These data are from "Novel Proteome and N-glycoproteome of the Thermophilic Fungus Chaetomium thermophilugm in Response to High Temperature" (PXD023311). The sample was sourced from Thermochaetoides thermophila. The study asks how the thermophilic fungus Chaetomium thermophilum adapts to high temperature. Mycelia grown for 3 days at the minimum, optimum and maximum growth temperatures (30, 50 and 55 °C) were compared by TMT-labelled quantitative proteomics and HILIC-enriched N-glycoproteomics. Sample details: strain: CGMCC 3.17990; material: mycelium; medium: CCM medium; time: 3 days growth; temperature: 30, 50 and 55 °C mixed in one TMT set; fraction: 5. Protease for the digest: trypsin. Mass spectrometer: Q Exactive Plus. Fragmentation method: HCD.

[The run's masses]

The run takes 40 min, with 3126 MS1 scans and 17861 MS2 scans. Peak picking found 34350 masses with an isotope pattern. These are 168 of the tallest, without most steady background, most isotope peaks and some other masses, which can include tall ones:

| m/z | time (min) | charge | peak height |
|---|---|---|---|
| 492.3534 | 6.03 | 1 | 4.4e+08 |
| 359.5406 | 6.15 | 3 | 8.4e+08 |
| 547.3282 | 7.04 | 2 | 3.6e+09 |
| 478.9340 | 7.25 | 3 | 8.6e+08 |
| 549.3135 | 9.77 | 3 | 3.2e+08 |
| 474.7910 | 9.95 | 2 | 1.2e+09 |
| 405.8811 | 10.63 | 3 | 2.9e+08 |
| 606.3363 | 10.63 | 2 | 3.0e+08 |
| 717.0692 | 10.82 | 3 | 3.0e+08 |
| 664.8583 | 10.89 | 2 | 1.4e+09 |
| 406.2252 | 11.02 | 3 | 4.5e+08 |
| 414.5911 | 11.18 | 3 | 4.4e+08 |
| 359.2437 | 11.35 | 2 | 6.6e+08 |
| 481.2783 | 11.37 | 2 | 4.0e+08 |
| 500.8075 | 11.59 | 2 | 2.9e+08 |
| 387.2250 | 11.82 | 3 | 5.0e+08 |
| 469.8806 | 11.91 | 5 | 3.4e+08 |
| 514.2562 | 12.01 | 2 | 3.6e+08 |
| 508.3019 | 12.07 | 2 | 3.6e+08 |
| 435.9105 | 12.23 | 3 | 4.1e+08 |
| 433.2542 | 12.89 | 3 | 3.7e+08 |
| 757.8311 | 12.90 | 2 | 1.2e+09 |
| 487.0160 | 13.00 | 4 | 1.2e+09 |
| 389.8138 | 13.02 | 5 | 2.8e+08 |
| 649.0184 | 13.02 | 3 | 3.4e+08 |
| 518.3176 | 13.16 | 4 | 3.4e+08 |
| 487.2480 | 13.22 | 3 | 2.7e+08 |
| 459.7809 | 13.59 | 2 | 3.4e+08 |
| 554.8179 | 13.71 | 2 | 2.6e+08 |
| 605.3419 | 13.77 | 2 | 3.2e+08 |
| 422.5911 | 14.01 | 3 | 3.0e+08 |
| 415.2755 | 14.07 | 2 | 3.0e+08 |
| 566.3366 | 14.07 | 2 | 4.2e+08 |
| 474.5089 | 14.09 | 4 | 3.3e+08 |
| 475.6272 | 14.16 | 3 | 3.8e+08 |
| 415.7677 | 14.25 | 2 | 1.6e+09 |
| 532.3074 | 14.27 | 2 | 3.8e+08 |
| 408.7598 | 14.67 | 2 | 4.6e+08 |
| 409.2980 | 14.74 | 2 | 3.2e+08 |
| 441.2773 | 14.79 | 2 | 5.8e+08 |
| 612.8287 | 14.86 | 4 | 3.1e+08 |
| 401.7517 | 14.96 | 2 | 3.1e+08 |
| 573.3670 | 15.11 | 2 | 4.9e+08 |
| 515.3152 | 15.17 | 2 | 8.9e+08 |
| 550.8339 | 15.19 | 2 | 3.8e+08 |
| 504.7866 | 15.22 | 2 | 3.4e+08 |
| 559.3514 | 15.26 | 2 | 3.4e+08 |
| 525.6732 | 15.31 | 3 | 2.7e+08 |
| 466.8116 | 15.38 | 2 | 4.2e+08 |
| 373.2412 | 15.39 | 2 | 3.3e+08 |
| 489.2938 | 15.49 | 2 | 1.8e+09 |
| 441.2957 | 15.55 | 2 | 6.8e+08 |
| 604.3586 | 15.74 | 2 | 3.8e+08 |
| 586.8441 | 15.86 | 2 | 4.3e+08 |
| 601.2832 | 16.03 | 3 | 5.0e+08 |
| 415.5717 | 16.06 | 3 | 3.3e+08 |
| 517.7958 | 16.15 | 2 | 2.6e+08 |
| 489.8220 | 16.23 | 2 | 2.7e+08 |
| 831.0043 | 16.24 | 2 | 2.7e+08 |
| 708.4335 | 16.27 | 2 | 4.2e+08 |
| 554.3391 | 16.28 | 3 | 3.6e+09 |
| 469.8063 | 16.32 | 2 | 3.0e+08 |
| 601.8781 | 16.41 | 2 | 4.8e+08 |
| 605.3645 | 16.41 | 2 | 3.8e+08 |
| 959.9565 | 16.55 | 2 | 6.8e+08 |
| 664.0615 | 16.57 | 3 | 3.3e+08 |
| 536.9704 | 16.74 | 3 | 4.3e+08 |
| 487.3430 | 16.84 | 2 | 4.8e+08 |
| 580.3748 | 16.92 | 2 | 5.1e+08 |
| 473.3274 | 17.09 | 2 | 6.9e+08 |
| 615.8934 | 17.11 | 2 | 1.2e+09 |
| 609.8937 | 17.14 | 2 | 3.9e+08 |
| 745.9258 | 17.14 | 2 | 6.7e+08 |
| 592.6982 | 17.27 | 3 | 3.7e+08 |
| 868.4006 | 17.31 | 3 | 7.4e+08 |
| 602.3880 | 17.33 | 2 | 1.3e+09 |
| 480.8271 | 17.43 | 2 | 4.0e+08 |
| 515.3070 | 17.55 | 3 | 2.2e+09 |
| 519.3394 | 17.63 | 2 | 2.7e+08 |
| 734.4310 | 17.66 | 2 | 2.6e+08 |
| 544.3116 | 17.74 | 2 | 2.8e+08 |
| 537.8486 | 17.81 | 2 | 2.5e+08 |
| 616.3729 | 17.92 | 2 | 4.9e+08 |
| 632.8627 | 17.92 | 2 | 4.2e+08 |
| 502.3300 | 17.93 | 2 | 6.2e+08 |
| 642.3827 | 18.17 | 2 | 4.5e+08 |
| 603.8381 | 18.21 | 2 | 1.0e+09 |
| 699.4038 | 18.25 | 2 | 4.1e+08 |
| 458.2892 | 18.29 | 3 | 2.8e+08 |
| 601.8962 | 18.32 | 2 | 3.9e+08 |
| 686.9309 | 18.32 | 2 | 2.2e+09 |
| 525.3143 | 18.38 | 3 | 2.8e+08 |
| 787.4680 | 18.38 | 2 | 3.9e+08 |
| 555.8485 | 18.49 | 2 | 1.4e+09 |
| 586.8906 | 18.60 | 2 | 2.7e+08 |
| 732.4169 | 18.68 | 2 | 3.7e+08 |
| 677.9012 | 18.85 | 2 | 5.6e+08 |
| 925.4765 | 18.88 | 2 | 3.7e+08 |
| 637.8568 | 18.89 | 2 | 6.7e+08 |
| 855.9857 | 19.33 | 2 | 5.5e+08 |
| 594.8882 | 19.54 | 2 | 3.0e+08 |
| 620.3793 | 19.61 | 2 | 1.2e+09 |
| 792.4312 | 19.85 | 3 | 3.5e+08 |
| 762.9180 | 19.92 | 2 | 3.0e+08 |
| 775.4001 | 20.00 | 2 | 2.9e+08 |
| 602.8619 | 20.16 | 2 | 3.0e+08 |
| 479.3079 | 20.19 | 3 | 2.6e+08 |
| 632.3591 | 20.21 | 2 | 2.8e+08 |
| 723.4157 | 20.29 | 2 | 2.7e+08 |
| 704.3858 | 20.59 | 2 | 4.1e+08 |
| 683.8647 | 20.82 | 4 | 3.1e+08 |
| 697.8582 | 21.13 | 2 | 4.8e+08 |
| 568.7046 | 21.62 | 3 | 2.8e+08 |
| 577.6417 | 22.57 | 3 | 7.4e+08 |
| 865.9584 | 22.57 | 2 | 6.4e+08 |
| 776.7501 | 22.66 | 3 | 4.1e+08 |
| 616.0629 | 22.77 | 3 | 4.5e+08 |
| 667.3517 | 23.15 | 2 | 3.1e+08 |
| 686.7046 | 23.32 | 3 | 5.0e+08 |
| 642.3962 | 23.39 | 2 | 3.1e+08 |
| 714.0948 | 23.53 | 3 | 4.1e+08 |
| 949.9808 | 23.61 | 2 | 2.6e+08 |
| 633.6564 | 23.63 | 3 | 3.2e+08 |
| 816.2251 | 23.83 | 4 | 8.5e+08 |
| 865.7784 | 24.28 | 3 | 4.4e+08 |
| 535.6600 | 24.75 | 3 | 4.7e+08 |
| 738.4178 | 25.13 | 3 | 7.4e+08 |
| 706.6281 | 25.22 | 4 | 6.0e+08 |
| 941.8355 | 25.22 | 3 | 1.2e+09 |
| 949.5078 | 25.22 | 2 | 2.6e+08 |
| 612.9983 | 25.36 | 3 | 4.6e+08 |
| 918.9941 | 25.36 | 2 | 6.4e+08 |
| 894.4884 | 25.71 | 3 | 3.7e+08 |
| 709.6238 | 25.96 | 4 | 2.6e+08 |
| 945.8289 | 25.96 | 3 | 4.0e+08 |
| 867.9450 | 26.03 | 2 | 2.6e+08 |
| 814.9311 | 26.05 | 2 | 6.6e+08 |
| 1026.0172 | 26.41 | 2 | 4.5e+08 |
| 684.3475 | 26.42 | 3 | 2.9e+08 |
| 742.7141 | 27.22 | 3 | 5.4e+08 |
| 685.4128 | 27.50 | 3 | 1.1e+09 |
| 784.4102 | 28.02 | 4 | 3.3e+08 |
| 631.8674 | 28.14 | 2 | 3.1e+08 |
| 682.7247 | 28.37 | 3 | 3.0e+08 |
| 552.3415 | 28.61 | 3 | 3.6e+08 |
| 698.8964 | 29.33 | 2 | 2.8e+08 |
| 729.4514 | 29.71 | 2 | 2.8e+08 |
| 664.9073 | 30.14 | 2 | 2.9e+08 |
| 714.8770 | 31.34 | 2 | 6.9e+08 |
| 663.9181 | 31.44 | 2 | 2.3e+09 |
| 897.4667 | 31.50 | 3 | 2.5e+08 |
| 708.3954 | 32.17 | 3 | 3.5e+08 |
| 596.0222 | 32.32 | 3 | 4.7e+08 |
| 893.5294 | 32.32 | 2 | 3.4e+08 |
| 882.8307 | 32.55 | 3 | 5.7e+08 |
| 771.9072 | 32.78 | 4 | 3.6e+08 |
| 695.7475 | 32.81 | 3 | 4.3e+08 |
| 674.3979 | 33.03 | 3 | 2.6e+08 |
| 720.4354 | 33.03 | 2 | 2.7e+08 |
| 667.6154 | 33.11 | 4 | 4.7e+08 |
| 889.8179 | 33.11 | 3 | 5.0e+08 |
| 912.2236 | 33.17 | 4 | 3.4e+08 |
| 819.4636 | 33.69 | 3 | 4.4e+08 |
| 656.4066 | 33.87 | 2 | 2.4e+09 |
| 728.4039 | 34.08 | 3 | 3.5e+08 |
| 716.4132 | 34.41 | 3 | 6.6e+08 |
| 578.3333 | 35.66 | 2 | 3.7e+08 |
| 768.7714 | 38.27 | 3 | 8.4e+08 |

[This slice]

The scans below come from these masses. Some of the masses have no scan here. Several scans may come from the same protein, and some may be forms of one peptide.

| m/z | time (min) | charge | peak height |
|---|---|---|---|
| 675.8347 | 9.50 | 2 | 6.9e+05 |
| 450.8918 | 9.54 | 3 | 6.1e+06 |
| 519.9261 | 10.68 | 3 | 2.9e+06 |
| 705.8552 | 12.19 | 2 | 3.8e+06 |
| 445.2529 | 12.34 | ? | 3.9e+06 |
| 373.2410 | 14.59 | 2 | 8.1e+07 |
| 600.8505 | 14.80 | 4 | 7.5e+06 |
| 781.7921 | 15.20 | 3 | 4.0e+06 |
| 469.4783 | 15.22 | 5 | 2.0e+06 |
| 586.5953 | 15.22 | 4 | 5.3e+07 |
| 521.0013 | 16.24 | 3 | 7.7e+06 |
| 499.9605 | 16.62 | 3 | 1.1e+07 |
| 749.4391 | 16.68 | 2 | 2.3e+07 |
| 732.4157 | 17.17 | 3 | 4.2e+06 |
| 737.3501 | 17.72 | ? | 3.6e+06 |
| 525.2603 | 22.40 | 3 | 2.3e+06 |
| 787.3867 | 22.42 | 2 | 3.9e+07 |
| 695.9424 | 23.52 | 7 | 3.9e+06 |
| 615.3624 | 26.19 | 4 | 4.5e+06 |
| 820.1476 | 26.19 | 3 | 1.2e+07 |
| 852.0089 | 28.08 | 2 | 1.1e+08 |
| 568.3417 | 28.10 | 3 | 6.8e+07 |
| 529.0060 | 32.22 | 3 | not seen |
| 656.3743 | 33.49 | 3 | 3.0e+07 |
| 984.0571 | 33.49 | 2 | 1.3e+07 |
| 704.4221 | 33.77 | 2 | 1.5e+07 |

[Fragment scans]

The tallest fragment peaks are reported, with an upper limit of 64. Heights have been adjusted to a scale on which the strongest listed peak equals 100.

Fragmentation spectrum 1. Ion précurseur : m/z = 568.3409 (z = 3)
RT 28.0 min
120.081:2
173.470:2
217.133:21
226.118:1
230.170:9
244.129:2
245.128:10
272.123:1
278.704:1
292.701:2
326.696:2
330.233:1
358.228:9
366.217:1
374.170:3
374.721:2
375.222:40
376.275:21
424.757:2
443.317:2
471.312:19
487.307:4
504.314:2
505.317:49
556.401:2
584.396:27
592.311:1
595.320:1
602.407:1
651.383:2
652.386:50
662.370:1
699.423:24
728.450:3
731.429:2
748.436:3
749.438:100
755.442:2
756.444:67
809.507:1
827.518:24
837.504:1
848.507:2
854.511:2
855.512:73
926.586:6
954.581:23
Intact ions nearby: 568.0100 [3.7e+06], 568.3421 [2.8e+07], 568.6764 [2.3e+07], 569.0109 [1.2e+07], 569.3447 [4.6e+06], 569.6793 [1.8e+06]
Annotation:
749.438 → y4
855.512 → b6
756.444 → b5
652.386 → y3
505.317 → y2
375.222 → y4^2
584.396 → b3
699.423 → b4
827.518 → a6
954.581 → b7
217.133 → internal PF-28
376.275 → y1
471.312 → b2
245.128 → internal PF
358.228 → b1
230.170 → whole tag
926.586 → a7
487.307 → y2-18
728.450 → a5
374.170 → internal PFE
120.081 → F immonium
848.507 → y5
556.401 → a3
424.757 → y5^2
326.696 → y3^2
443.317 → a2
731.429 → y4-18
330.233 → a1
272.123 → internal N(deam)GV
366.217 → y4-18^2
837.504 → b6-18
First choice: (tmt)-QLIN(deam)GVVPFEK(tmt) [confident, 99%]
From: L-arabinitol 4-dehydrogenase (CTHT_0073860, G0SHY8, Chaetomium thermophilum)

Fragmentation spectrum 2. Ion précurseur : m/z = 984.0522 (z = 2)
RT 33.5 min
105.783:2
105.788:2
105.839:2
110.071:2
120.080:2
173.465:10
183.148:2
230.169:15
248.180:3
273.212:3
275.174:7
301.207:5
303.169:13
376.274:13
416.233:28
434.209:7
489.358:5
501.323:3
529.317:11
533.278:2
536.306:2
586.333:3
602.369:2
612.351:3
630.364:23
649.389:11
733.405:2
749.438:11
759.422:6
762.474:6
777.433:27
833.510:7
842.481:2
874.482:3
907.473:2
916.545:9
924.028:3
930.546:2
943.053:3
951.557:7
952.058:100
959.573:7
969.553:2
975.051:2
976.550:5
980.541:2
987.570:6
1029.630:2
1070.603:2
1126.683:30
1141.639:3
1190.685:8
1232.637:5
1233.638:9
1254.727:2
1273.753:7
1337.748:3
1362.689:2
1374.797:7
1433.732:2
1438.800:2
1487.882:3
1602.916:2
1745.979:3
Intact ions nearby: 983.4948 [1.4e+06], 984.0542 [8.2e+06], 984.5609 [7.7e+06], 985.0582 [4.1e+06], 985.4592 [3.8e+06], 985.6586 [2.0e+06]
Annotation:
952.058 → prec-64^2
1126.683 → y8-64
416.233 → b2
777.433 → b5
630.364 → b4
230.169 → whole tag
376.274 → y1
649.389 → y3
749.438 → a5
529.317 → b3
916.545 → y6-64
1190.685 → y8
833.510 → y5
1273.753 → y9-64
959.573 → a7
1374.797 → y10-64
759.422 → b5-18
762.474 → y4
987.570 → b7
489.358 → y2
301.207 → b1
1487.882 → y11-64
501.323 → a3
1337.748 → y9
612.351 → b4-18
273.212 → a1
874.482 → b6
1141.639 → b9-64
1070.603 → b8-64
1029.630 → y7-64
120.080 → F immonium
602.369 → a4
1602.916 → y12-64
980.541 → y6
975.051 → prec-18^2
1254.727 → b10-64
1438.800 → y10
969.553 → b7-18
First choice: (tmt)-ADITFPIM(ox)ALC(cam)LK(tmt) [probable, 90%]
From: L-arabinitol 4-dehydrogenase (CTHT_0073860, G0SHY8, Chaetomium thermophilum)

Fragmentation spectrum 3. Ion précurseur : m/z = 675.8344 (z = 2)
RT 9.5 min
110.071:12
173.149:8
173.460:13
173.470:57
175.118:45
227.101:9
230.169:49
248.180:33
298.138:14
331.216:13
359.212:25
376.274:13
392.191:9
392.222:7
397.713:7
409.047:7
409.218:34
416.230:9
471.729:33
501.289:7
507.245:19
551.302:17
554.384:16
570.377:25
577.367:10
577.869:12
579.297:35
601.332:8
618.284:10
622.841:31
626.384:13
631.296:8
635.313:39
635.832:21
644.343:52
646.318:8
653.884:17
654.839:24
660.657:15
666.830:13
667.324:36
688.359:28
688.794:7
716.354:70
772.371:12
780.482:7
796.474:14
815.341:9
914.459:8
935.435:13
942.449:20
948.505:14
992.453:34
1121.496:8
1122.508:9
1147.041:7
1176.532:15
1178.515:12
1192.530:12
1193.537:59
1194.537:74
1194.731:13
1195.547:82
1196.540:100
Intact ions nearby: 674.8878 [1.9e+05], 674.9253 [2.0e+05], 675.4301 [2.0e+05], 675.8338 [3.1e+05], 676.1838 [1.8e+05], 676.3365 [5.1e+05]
Annotation:
716.354 → b4
230.169 → whole tag
175.118 → y1
635.313 → y5
667.324 → prec-17^2
579.297 → b3
992.453 → y8
409.218 → y3
471.729 → b6^2
688.359 → a4
359.212 → b1
942.449 → b6
507.245 → b7^2
551.302 → a3
298.138 → internal PEA
331.216 → a1
935.435 → y7
666.830 → prec-18^2
110.071 → H immonium
772.371 → y6
618.284 → y5-17
416.230 → b2
392.191 → y3-17
914.459 → a6
First choice: (tmt)-EGYHPEAYR [confident, 99%]
From: Uncharacterized protein (CTHT_0014990, G0S1V7, Chaetomium thermophilum)

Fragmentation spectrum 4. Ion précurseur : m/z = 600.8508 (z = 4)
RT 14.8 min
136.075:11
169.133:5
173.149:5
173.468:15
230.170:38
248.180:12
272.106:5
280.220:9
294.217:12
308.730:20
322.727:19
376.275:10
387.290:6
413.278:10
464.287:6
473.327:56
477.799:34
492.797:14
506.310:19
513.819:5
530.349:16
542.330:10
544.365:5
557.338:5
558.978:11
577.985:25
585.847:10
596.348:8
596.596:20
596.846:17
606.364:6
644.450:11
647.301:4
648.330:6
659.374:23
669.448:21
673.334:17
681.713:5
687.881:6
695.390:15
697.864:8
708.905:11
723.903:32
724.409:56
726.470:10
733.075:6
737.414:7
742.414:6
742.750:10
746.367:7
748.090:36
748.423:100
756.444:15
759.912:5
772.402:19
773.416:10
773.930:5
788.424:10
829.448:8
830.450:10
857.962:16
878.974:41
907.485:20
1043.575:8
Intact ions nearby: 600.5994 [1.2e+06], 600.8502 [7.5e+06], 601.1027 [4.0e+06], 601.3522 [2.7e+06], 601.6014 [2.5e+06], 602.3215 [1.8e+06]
Annotation: no assignments
First choice: unassigned

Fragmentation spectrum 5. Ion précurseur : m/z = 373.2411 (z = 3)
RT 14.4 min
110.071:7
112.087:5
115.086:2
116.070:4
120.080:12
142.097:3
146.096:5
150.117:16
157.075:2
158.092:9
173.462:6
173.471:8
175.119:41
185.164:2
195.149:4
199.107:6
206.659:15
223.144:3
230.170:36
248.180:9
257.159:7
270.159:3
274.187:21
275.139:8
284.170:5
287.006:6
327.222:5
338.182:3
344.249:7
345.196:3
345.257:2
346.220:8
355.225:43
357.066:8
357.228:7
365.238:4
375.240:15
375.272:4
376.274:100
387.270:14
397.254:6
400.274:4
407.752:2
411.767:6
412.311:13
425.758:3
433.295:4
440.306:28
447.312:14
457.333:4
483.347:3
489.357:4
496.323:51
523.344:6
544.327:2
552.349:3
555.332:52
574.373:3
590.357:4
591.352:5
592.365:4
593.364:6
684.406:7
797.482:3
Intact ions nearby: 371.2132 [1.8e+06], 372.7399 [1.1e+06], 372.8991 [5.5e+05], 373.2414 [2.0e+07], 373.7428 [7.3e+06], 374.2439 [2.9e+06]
Annotation: no assignments
First choice: not identified

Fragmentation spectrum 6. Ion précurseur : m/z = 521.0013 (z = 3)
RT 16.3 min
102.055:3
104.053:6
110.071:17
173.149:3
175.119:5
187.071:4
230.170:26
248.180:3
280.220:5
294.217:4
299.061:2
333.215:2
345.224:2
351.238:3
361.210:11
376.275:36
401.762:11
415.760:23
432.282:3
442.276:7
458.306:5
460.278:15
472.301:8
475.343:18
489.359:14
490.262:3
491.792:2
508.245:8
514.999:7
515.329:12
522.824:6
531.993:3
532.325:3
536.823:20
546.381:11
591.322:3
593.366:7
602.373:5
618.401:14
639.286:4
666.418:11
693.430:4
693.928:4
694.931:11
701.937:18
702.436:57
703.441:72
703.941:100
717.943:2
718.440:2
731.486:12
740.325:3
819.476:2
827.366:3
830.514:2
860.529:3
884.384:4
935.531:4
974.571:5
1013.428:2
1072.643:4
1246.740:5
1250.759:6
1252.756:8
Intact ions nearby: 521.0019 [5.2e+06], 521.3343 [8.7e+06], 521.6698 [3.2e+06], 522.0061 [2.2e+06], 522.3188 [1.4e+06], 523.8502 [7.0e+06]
Annotation:
376.275 → y1
230.170 → whole tag
415.760 → b3^2
536.823 → b5^2
489.359 → y2
618.401 → y3
731.486 → y4
515.329 → prec-17^3
472.301 → b4^2
514.999 → prec-18^3
593.366 → b6^2
974.571 → y6
294.217 → b1^2
1072.643 → b5
351.238 → b2^2
102.055 → E immonium
860.529 → y5
830.514 → b3
First choice: (tmt)-K(tmt)NELELK(tmt) [confident, 99%]
From: choline-phosphate cytidylyltransferase (CTHT_0045960, G0S9I0, Chaetomium thermophilum)

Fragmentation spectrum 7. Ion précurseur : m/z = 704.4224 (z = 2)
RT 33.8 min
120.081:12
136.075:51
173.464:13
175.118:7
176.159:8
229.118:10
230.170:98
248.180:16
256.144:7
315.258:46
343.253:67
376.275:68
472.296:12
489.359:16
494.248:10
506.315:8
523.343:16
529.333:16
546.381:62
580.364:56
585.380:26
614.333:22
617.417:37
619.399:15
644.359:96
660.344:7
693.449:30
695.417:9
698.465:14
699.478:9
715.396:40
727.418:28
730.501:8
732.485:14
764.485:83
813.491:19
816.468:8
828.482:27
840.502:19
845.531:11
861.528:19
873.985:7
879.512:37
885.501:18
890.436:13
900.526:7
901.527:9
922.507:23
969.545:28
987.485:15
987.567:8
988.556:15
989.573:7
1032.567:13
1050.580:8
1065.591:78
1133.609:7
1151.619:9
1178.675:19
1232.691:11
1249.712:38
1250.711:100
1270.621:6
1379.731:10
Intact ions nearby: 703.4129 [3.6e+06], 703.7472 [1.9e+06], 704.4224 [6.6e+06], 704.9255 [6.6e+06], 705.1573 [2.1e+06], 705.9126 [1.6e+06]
Annotation:
230.170 → whole tag
644.359 → b3
764.485 → y5
1065.591 → y7
376.275 → y1
343.253 → b1
580.364 → y3
315.258 → a1
715.396 → b4
879.512 → y6
693.449 → y4
828.482 → b5
885.501 → b6
529.333 → b2
523.343 → y2
1032.567 → b7
120.081 → F immonium
695.417 → prec-18^2
506.315 → y2-17
First choice: (tmt)-IWDALGFK(tmt) [confident, 99%]
From: N-acetyltransferase-like protein (CTHT_0018880, G0S2X9, Chaetomium thermophilum)
Probable co-eluting peptide: (tmt)-EIILDSSYLDLAGIK(tmt)/3 at m/z 703.41, with b2 472.296, y2 489.359, y3 546.381, b3 585.380, y4 617.417, b4 698.465, y5 730.501, b5 813.491, y6 845.531, b6 900.526

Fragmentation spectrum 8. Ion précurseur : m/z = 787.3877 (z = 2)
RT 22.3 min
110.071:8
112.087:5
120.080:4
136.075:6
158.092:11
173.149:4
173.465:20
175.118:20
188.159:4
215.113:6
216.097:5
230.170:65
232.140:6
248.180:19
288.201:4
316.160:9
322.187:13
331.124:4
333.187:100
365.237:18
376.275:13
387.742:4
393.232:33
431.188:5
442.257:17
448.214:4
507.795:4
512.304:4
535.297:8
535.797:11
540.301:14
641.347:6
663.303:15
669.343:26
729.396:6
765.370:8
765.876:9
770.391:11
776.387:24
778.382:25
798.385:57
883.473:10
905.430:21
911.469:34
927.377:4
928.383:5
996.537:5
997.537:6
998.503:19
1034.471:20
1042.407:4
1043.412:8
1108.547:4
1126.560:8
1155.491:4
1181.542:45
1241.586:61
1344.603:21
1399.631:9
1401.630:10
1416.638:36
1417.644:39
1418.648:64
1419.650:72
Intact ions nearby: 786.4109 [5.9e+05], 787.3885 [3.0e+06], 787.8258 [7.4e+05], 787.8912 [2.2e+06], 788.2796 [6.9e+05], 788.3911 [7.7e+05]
Annotation:
333.187 → y3
230.170 → whole tag
1241.586 → b8
798.385 → b4
1181.542 → y10
911.469 → b5
393.232 → b1
669.343 → b3
778.382 → prec-18^2
776.387 → y7
905.430 → y8
1034.471 → y9
175.118 → y1
998.503 → b6
365.237 → a1
663.303 → y6
540.301 → b2
770.391 → a4
158.092 → y1-17
883.473 → a5
316.160 → y3-17
1126.560 → b7
215.113 → y2-17
641.347 → a3
136.075 → Y immonium
232.140 → y2
112.087 → R-17 immonium
216.097 → internal SQ
431.188 → y4-17
512.304 → a2
448.214 → y4
1108.547 → b7-18
120.080 → F immonium
331.124 → internal SQD
First choice: (tmt)-YFEEISQDTGR [confident, 99%]
From: Eukaryotic peptide chain release factor subunit 1-like protein (CTHT_0023060, G0S4P5, Chaetomium thermophilum)

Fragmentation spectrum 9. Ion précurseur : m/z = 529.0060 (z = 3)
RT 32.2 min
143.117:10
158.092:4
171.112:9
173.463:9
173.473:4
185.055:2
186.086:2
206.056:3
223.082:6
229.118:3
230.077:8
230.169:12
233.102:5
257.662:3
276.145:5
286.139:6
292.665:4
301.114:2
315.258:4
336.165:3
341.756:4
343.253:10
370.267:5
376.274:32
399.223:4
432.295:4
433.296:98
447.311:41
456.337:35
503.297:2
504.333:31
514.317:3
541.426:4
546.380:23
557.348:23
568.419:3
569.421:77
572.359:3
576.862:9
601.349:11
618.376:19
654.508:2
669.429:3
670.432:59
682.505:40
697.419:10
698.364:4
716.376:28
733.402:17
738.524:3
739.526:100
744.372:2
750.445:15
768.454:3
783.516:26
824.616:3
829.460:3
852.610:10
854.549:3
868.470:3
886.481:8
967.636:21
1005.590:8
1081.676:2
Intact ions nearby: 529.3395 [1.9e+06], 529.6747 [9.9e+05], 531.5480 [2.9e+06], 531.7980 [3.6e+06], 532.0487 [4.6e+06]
Annotation:
739.526 → b5
433.296 → y2
569.421 → b3
682.505 → b4
456.337 → b2
376.274 → y1
504.333 → y3
716.376 → y5-17
967.636 → b7
618.376 → y4
733.402 → y5
230.169 → whole tag
601.349 → y4-17
343.253 → b1
143.117 → internal LG-28
852.610 → b6
171.112 → internal LG
230.077 → internal DN
886.481 → y7-17
286.139 → internal GLD
541.426 → a3
399.223 → internal LGLD
315.258 → a1
158.092 → internal NA-28
229.118 → internal LD
824.616 → a6
829.460 → y6-17
301.114 → internal DNA
186.086 → internal NA
1081.676 → b8
654.508 → a4
First choice: (tmt)-ILILGLDNAGK(tmt) [confident, 99%]
From: Putative ADP-ribosylation factor (CTHT_0027120, G0S6W6, Chaetomium thermophilum)

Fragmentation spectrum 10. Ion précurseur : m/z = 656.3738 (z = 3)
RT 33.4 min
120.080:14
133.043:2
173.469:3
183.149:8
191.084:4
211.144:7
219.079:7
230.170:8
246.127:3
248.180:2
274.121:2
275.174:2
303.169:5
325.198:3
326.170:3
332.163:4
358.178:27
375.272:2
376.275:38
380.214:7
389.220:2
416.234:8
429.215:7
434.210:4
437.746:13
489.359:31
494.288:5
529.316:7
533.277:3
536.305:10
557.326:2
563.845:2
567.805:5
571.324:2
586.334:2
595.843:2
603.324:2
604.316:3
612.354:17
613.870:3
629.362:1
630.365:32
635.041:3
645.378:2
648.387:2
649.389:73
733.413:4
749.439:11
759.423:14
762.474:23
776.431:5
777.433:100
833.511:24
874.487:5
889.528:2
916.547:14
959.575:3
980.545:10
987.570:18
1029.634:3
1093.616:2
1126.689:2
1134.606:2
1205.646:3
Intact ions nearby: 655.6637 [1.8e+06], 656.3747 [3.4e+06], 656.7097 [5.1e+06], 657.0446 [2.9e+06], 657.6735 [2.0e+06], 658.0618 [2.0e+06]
The same neutral mass as scan 2, at another charge and at about the same time. Recurring here: that scan's b6, b7, y1, y2, y3, y4, y5 and y6.
Annotation:
777.433 → b5
649.389 → y3
376.275 → y1
630.365 → b4
489.359 → y2
358.178 → internal PIM(ox)
833.511 → y5
762.474 → y4
987.570 → b7
612.354 → b4-18
120.080 → F immonium
916.547 → y6-64
759.423 → b5-18
749.439 → a5
980.545 → y6
183.149 → internal PI-28
230.170 → whole tag
416.234 → b2
211.144 → internal PI
429.215 → internal PIM(ox)A
529.316 → b3
219.079 → internal M(ox)A
874.487 → b6
191.084 → internal M(ox)A-28
332.163 → internal IM(ox)A
325.198 → y3^2
959.575 → a7
635.041 → prec-64^3
1205.646 → b9
246.127 → internal LC(cam)-28
1029.634 → y7-64
133.043 → C(cam) immonium
1134.606 → b8
595.843 → y8^2
563.845 → y8-64^2
274.121 → internal LC(cam)
1126.689 → y8-64
First choice: (tmt)-ADITFPIM(ox)ALC(cam)LK(tmt) [confident, 99%]
From: L-arabinitol 4-dehydrogenase (CTHT_0073860, G0SHY8, Chaetomium thermophilum)

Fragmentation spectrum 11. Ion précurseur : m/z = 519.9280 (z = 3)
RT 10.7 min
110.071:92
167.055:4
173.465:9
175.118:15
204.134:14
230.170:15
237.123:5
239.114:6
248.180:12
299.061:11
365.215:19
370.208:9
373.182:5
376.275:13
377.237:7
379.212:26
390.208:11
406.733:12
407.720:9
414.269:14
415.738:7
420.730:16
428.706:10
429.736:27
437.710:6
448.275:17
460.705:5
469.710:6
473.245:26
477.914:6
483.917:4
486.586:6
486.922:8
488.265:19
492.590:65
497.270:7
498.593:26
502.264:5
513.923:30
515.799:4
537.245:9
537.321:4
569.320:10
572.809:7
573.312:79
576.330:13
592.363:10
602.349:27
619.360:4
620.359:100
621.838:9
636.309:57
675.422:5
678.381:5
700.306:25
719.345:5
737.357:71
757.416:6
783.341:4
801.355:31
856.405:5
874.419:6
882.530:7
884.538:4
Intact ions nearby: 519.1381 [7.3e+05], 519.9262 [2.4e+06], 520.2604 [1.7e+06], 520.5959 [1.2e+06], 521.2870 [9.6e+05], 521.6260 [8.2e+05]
Annotation:
620.359 → b4
110.071 → H immonium
737.357 → y6-64
636.309 → y5-64
801.355 → y6
513.923 → prec-18^3
602.349 → b4-18
429.736 → b6^2
473.245 → y4-64
498.593 → prec-64^3
379.212 → b5^2
700.306 → y5
448.275 → b2
420.730 → b6-18^2
175.118 → y1
230.170 → whole tag
390.208 → y3
592.363 → a4
537.245 → y4
370.208 → b5-18^2
377.237 → b1
239.114 → internal TH
757.416 → b5
874.419 → y7-64
469.710 → y7^2
437.710 → y7-64^2
502.264 → b7-18^2
460.705 → y7-18^2
373.182 → y3-17
783.341 → y6-18
First choice: (tmt)-FAATHTYM(ox)SQR [confident, 99%]
From: L-arabinitol 4-dehydrogenase (CTHT_0073860, G0SHY8, Chaetomium thermophilum)

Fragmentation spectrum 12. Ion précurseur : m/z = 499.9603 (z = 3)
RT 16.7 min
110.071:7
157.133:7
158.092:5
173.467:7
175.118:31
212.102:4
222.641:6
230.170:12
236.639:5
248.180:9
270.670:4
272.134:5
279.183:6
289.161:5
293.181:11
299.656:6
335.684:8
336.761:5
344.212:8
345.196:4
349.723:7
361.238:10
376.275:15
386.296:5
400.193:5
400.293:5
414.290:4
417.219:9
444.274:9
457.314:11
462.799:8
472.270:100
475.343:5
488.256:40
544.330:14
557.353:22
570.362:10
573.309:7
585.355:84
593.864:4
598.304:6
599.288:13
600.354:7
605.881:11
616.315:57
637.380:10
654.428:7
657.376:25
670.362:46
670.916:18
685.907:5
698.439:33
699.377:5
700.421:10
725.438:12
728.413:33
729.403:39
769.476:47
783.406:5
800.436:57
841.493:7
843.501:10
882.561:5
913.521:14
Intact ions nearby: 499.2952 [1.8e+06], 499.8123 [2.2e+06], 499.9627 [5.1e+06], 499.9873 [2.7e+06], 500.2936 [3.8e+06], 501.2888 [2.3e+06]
Annotation:
472.270 → b2
585.355 → b3
800.436 → y7
616.315 → y5
769.476 → b5
488.256 → y4
729.403 → y6
698.439 → b4
175.118 → y1
913.521 → y8
599.288 → y5-17
230.170 → whole tag
444.274 → a2
417.219 → y3
344.212 → b1
783.406 → y7-17
158.092 → y1-17
882.561 → b6
272.134 → y2-17
289.161 → y2
400.193 → y3-17
First choice: (tmt)-NQIIAIQAQNR [confident, 99%]
From: Uncharacterized protein (CTHT_0014990, G0S1V7, Chaetomium thermophilum)

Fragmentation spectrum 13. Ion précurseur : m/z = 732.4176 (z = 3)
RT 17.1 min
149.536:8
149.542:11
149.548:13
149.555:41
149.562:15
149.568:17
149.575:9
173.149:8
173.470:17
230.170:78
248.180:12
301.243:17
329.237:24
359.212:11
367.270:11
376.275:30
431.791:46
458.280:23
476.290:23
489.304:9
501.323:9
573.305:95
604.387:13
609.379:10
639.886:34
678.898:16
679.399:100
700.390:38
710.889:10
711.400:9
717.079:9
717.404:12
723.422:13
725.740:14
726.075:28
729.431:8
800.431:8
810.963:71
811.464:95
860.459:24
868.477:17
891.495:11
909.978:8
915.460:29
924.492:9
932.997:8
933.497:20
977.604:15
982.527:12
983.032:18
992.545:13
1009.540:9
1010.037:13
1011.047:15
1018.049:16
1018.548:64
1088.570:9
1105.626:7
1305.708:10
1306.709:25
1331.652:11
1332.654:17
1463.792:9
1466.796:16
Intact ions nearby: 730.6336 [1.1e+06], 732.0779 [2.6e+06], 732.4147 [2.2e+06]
Annotation:
811.464 → y11^2+i
573.305 → b3
230.170 → whole tag
810.963 → y11^2
431.791 → y3^2
639.886 → y7^2
376.275 → y1
915.460 → b7
726.075 → prec-17^3
329.237 → b1
458.280 → b2
933.497 → y13^2+i
301.243 → a1
868.477 → y12^2
1332.654 → b11+i
977.604 → y4
725.740 → prec-18^3
367.270 → y2^2
1331.652 → b11
489.304 → y4^2
924.492 → y13-17^2
932.997 → y13^2
800.431 → b6
First choice: (tmt)-VEN(deam)GGLDTTVDEK(tmt)K(tmt) as its M+2 isotope [probable, 90%]
From: L-arabinitol 4-dehydrogenase (CTHT_0073860, G0SHY8, Chaetomium thermophilum)

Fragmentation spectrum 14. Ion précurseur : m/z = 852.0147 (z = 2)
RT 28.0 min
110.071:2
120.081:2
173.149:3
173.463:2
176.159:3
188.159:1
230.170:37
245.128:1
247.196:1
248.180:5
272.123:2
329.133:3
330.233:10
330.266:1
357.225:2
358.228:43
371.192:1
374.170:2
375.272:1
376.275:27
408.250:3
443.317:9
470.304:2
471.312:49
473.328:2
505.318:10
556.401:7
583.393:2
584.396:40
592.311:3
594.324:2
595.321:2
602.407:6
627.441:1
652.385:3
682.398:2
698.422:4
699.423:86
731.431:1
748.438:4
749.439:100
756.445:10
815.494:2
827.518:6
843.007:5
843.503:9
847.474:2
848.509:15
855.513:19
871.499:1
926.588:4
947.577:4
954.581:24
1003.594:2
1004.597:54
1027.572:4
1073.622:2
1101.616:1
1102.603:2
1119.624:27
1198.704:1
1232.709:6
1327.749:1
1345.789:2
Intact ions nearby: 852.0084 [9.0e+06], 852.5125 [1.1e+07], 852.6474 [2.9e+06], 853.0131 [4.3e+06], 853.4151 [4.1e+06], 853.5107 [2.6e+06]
The same neutral mass as scan 1, in a different charge state and at about the same time. The peaks in common include scan 1's b5, b6, b7, y1, y2, y3, y4 and y5.
Annotation:
749.439 → y4
699.423 → b4
1004.597 → y7
471.312 → b2
358.228 → b1
584.396 → b3
230.170 → whole tag
376.275 → y1
1119.624 → y8
954.581 → b7
855.513 → b6
848.509 → y5
505.318 → y2
756.445 → b5
330.233 → a1
843.503 → prec-17^2
443.317 → a2
556.401 → a3
1232.709 → y9
827.518 → a6
843.007 → prec-18^2
926.588 → a7
947.577 → y6
652.385 → y3
682.398 → b4-17
374.170 → internal PFE
1345.789 → y10
1102.603 → y8-17
120.081 → F immonium
272.123 → internal N(deam)GV
371.192 → internal N(deam)GVV
1101.616 → y8-18
1327.749 → b10
731.431 → y4-18
1198.704 → b9
245.128 → internal PF
First choice: (tmt)-QLIN(deam)GVVPFEK(tmt) [probable, 90%]
From: L-arabinitol 4-dehydrogenase (CTHT_0073860, G0SHY8, Chaetomium thermophilum)

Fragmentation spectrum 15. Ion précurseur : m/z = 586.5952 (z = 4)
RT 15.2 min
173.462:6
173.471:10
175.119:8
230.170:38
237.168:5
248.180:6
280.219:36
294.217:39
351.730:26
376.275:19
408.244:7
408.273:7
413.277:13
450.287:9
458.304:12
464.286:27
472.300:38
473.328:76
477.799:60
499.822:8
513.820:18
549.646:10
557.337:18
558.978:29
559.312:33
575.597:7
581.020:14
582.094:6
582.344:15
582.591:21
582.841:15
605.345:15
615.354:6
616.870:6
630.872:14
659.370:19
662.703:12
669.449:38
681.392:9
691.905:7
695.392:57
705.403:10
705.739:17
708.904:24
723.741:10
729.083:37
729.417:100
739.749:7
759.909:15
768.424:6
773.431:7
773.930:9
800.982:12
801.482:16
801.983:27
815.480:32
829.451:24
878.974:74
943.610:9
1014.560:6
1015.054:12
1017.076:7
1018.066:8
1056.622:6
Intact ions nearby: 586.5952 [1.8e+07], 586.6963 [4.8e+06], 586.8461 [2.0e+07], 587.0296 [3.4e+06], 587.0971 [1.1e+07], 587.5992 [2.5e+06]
Annotation:
473.328 → y2
878.974 → y13^2
477.799 → y6^2
695.392 → b8^2
294.217 → b1^2
669.449 → y4
230.170 → whole tag
559.312 → b10^3+i
558.978 → b10^3
464.286 → b4^2
829.451 → b10-17^2
708.904 → y10^2
582.591 → prec-17^4+i
659.370 → y9^2
376.275 → y1
557.337 → b6^2
513.820 → b5^2
759.909 → b9^2
582.841 → prec-17^4+2i
582.344 → prec-17^4
630.872 → b7^2
413.277 → y5^2
773.930 → y11^2+i
773.431 → y11^2
582.094 → prec-18^4
237.168 → y2^2
First choice: (tmt)-K(tmt)PNEVSFEERPVPK(tmt) [confident, 99%]
From: L-arabinitol 4-dehydrogenase (CTHT_0073860, G0SHY8, Chaetomium thermophilum)

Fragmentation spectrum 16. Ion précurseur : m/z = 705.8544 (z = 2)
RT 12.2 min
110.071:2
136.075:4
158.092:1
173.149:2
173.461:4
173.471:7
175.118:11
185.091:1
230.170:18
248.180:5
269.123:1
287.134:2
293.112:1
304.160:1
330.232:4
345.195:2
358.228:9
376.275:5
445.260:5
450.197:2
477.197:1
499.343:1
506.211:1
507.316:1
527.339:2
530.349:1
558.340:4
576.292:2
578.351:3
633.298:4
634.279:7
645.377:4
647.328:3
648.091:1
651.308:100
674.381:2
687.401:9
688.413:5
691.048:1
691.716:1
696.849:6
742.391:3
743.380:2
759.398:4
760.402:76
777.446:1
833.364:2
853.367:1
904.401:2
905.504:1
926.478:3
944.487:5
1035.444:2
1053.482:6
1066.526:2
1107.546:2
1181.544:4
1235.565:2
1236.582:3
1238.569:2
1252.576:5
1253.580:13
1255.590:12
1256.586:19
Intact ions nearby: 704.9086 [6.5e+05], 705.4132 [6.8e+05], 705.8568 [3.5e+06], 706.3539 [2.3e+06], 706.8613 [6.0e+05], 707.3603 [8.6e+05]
Annotation:
651.308 → y5
760.402 → b5
230.170 → whole tag
175.118 → y1
358.228 → b1
634.279 → y5-17
1053.482 → y9
696.849 → prec-18^2
445.260 → b2
944.487 → b7
645.377 → b4
558.340 → b3
633.298 → y5-18
330.232 → a1
136.075 → Y immonium
1236.582 → b9
926.478 → b7-18
742.391 → b5-18
743.380 → b5-17
450.197 → y3-17
1107.546 → b8
287.134 → y2-17
477.197 → internal PSYE
304.160 → y2
853.367 → y7
158.092 → y1-17
293.112 → internal YE
185.091 → internal PS
530.349 → a3
First choice: (tmt)-QSLSDPSYER [confident, 99%]
From: Ribonuclease III-like protein (CTHT_0005990, G0RYA4, Chaetomium thermophilum)

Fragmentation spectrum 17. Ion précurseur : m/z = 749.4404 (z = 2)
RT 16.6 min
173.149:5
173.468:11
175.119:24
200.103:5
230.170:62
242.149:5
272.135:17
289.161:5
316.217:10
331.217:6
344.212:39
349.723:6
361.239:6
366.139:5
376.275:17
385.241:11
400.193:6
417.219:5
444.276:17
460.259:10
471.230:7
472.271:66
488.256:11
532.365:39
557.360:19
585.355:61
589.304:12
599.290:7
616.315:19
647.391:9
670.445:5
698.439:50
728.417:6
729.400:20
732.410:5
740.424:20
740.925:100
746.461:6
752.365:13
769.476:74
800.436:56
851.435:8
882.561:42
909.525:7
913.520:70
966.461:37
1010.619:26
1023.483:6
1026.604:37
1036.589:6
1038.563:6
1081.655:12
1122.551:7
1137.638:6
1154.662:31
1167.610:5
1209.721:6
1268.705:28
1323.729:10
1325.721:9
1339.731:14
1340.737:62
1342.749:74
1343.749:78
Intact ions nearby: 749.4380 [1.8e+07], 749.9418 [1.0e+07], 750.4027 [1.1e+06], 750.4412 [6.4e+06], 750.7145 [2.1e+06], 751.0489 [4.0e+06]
Same neutral mass as scan 12, at another charge and at about the same time. The peaks in common include that scan's y1, y2, y3, y4, y5, y6, y7 and y8.
Annotation:
740.925 → prec-17^2
769.476 → b5
913.520 → y8
472.271 → b2
230.170 → whole tag
585.355 → b3
800.436 → y7
698.439 → b4
882.561 → b6
344.212 → b1
1026.604 → y9
1154.662 → y10
1010.619 → b7
175.119 → y1
729.400 → y6
616.315 → y5
557.360 → a3
444.276 → a2
272.135 → y2-17
1081.655 → b8
488.256 → y4
316.217 → a1
599.290 → y5-17
471.230 → y4-17
1209.721 → b9
400.193 → y3-17
1137.638 → y10-17
670.445 → a4
289.161 → y2
417.219 → y3
200.103 → internal QA
242.149 → internal QI
First choice: (tmt)-NQIIAIQAQNR [confident, 99%]
From: Uncharacterized protein (CTHT_0014990, G0S1V7, Chaetomium thermophilum)

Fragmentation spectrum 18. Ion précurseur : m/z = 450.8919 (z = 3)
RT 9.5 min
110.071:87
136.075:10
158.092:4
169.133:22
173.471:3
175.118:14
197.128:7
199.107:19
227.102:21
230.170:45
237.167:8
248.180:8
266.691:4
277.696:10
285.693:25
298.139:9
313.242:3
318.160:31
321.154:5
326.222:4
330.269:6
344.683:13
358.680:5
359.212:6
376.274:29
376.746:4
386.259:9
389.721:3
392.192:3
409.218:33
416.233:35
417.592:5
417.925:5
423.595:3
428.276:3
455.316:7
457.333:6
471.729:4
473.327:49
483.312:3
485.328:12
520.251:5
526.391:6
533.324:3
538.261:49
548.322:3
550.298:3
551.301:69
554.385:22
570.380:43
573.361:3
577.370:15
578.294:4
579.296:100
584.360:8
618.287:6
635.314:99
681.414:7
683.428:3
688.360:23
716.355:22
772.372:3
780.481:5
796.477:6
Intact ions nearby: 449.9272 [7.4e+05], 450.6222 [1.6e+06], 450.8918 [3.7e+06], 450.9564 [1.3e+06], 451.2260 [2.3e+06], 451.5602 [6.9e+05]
The same neutral mass as scan 3, in a different charge state and at about the same time. Recurring here: scan 3's b2, b3, b4, b6^2, y1, y3, y5 and y6.
Annotation:
579.296 → b3
635.314 → y5
110.071 → H immonium
551.301 → a3
538.261 → y4
230.170 → whole tag
416.233 → b2
409.218 → y3
318.160 → y5^2
688.360 → a4
716.355 → b4
227.102 → internal PE
199.107 → internal PE-28
175.118 → y1
136.075 → Y immonium
298.139 → internal PEA
618.287 → y5-17
359.212 → b1
520.251 → y4-18
358.680 → b4^2
321.154 → y2-17
158.092 → y1-17
471.729 → b6^2
392.192 → y3-17
772.372 → y6
First choice: (tmt)-EGYHPEAYR [confident, 99%]
From: Uncharacterized protein (CTHT_0014990, G0S1V7, Chaetomium thermophilum)

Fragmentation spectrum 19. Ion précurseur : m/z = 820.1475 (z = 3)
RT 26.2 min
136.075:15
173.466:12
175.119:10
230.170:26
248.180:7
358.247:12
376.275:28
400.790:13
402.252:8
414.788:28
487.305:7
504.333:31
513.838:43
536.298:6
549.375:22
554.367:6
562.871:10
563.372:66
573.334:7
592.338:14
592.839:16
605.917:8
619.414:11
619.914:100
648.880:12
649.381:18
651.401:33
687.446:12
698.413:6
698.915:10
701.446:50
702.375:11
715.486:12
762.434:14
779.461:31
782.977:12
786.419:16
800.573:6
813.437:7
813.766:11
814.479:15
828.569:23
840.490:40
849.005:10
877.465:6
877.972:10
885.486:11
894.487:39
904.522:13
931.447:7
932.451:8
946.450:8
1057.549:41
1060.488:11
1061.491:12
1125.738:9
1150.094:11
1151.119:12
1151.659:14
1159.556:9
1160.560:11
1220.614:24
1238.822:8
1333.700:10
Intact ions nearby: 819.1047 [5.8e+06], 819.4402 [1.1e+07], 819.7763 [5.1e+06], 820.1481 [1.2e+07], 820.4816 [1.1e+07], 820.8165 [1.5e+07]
Annotation:
619.914 → b7^2
563.372 → b6^2
701.446 → b8^2
513.838 → b5^2
1057.549 → y6
840.490 → b10^2
894.487 → y5
651.401 → y3
504.333 → y2
779.461 → y4
376.275 → y1
414.788 → b3^2
230.170 → whole tag
1220.614 → y7
828.569 → b3
814.479 → prec-17^3
136.075 → Y immonium
762.434 → y4-17
904.522 → b11^2
358.247 → b2^2
782.977 → b9^2
715.486 → b2
1333.700 → y8
1125.738 → b6
1238.822 → b7
487.305 → y2-17
877.465 → y5-17
554.367 → b6-18^2
800.573 → a3
First choice: (tmt)-QK(tmt)IPTVLYYDQFQK(tmt) [confident, 99%]
From: Uncharacterized protein (CTHT_0014990, G0S1V7, Chaetomium thermophilum)
Probable co-eluting peptide: (tmt)-MVRPEEVLIVENDEGEIVR/3 at m/z 819.11, with y1 175.119, y5 573.334, y6 702.375, y8 931.447, y9 1060.488, y10 1159.556

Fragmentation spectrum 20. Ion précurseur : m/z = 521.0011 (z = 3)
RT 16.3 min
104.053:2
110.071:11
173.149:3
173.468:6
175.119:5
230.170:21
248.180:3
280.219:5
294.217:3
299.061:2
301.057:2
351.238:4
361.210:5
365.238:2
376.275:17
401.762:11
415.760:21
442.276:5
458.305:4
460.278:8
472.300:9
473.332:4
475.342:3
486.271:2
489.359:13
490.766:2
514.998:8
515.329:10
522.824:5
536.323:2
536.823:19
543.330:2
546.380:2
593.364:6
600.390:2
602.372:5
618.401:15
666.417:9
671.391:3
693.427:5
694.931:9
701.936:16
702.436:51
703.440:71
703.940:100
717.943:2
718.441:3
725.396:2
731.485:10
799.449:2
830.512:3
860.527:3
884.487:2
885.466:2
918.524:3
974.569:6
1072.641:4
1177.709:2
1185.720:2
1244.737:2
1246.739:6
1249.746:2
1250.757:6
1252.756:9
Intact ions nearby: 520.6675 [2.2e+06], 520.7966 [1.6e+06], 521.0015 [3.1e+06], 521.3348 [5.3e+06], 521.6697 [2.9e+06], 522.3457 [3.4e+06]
Same precursor as scan 6 and at about the same time. Recurring here: that scan's b5^2, b6^2, y1, y2, y3, y4, y5 and y6.
Annotation:
230.170 → whole tag
415.760 → b3^2
536.823 → b5^2
376.275 → y1
618.401 → y3
489.359 → y2
731.485 → y4
515.329 → prec-17^3
472.300 → b4^2
514.998 → prec-18^3
593.364 → b6^2
974.569 → y6
1072.641 → b5
351.238 → b2^2
830.512 → b3
294.217 → b1^2
860.527 → y5
1185.720 → b6
600.390 → y3-18
First choice: (tmt)-K(tmt)NELELK(tmt) [confident, 99%]
From: choline-phosphate cytidylyltransferase (CTHT_0045960, G0S9I0, Chaetomium thermophilum)

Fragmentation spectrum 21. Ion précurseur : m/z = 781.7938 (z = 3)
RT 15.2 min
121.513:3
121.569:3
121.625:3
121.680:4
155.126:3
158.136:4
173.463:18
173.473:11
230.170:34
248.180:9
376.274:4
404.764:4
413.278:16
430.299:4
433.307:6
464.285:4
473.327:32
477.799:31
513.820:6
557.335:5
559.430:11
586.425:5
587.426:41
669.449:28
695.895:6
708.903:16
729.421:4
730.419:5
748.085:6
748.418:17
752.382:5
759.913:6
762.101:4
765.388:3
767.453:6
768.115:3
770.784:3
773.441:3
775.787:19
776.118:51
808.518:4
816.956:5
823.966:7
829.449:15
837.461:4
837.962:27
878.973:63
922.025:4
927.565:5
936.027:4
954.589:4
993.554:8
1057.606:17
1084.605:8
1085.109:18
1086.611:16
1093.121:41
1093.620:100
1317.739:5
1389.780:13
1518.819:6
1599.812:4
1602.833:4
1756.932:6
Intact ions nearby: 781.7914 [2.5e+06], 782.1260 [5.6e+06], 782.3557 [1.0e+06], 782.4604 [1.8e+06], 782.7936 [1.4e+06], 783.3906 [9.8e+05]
The same neutral mass as scan 15, in a different charge state and at about the same time. Shared peaks include scan 15's b9^2, y1, y2, y4, y5^2, y6^2, y10^2 and y13^2.
Annotation:
878.973 → y13^2
776.118 → prec-17^3
587.426 → b1
230.170 → whole tag
473.327 → y2
477.799 → y6^2
669.449 → y4
837.962 → b10^2
775.787 → prec-18^3
413.278 → y5^2
708.903 → y10^2
829.449 → b10-17^2
1389.780 → b8
559.430 → a1
513.820 → b5^2
1756.932 → y13
1518.819 → b9
759.913 → b9^2
1317.739 → y9
927.565 → b4
557.335 → b6^2
376.274 → y1
954.589 → y6
808.518 → y5-17
936.027 → b12^2
404.764 → y5-17^2
464.285 → b4^2
First choice: (tmt)-K(tmt)PNEVSFEERPVPK(tmt) [confident, 99%]
From: L-arabinitol 4-dehydrogenase (CTHT_0073860, G0SHY8, Chaetomium thermophilum)

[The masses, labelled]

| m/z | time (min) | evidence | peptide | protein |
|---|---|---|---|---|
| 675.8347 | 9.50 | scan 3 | (tmt)-EGYHPEAYR | Uncharacterized protein (G0S1V7) |
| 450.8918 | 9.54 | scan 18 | (tmt)-EGYHPEAYR | Uncharacterized protein (G0S1V7) |
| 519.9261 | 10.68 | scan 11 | (tmt)-FAATHTYM(ox)SQR | L-arabinitol 4-dehydrogenase (G0SHY8) |
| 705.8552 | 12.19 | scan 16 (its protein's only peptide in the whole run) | (tmt)-QSLSDPSYER | Ribonuclease III-like protein (G0RYA4) (rests on one peptide) |
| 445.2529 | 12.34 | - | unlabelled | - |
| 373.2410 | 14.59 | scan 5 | unlabelled | - |
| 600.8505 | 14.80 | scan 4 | unlabelled | - |
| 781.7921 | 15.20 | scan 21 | (tmt)-K(tmt)PNEVSFEERPVPK(tmt) | L-arabinitol 4-dehydrogenase (G0SHY8) |
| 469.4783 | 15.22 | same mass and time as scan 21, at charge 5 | (tmt)-K(tmt)PNEVSFEERPVPK(tmt) | L-arabinitol 4-dehydrogenase (G0SHY8) |
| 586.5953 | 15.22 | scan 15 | (tmt)-K(tmt)PNEVSFEERPVPK(tmt) | L-arabinitol 4-dehydrogenase (G0SHY8) |
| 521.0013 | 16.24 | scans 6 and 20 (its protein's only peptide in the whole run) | (tmt)-K(tmt)NELELK(tmt) | choline-phosphate cytidylyltransferase (G0S9I0) (rests on one peptide) |
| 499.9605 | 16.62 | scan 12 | (tmt)-NQIIAIQAQNR | Uncharacterized protein (G0S1V7) |
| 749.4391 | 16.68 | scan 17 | (tmt)-NQIIAIQAQNR | Uncharacterized protein (G0S1V7) |
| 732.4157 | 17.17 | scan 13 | (tmt)-VEN(deam)GGLDTTVDEK(tmt)K(tmt) as its M+2 isotope | L-arabinitol 4-dehydrogenase (G0SHY8) |
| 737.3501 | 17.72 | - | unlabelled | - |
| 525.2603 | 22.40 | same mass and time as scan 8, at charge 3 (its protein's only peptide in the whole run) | (tmt)-YFEEISQDTGR | Eukaryotic peptide chain release factor subunit 1-like protein (G0S4P5) (rests on one peptide) |
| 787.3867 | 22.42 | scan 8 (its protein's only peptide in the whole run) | (tmt)-YFEEISQDTGR | Eukaryotic peptide chain release factor subunit 1-like protein (G0S4P5) (rests on one peptide) |
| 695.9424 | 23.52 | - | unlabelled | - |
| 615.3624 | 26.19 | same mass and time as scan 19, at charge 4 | (tmt)-QK(tmt)IPTVLYYDQFQK(tmt) | Uncharacterized protein (G0S1V7) |
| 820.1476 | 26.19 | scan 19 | (tmt)-QK(tmt)IPTVLYYDQFQK(tmt) | Uncharacterized protein (G0S1V7) |
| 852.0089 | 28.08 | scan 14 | (tmt)-QLIN(deam)GVVPFEK(tmt) | L-arabinitol 4-dehydrogenase (G0SHY8) |
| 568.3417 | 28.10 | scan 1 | (tmt)-QLIN(deam)GVVPFEK(tmt) | L-arabinitol 4-dehydrogenase (G0SHY8) |
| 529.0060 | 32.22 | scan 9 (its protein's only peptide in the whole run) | (tmt)-ILILGLDNAGK(tmt) | Putative ADP-ribosylation factor (G0S6W6) (rests on one peptide) |
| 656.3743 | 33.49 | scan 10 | (tmt)-ADITFPIM(ox)ALC(cam)LK(tmt) | L-arabinitol 4-dehydrogenase (G0SHY8) |
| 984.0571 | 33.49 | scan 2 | (tmt)-ADITFPIM(ox)ALC(cam)LK(tmt) | L-arabinitol 4-dehydrogenase (G0SHY8) |
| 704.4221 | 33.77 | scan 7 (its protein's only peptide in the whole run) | (tmt)-IWDALGFK(tmt) | N-acetyltransferase-like protein (G0S2X9) (rests on one peptide) |

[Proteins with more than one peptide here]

- Scans 1, 2, 10, 11, 13, 14, 15 and 21: 5 peptides of L-arabinitol 4-dehydrogenase (CTHT_0073860, G0SHY8, Chaetomium thermophilum). These scans cover residues 14-27, 215-225, 279-291, 322-332 and 357-370 of its 383 residues.
- Scans 3, 12, 17, 18 and 19: 3 peptides of Uncharacterized protein (CTHT_0014990, G0S1V7, Chaetomium thermophilum). These scans cover residues 249-262, 548-558 and 634-642 of its 773 residues.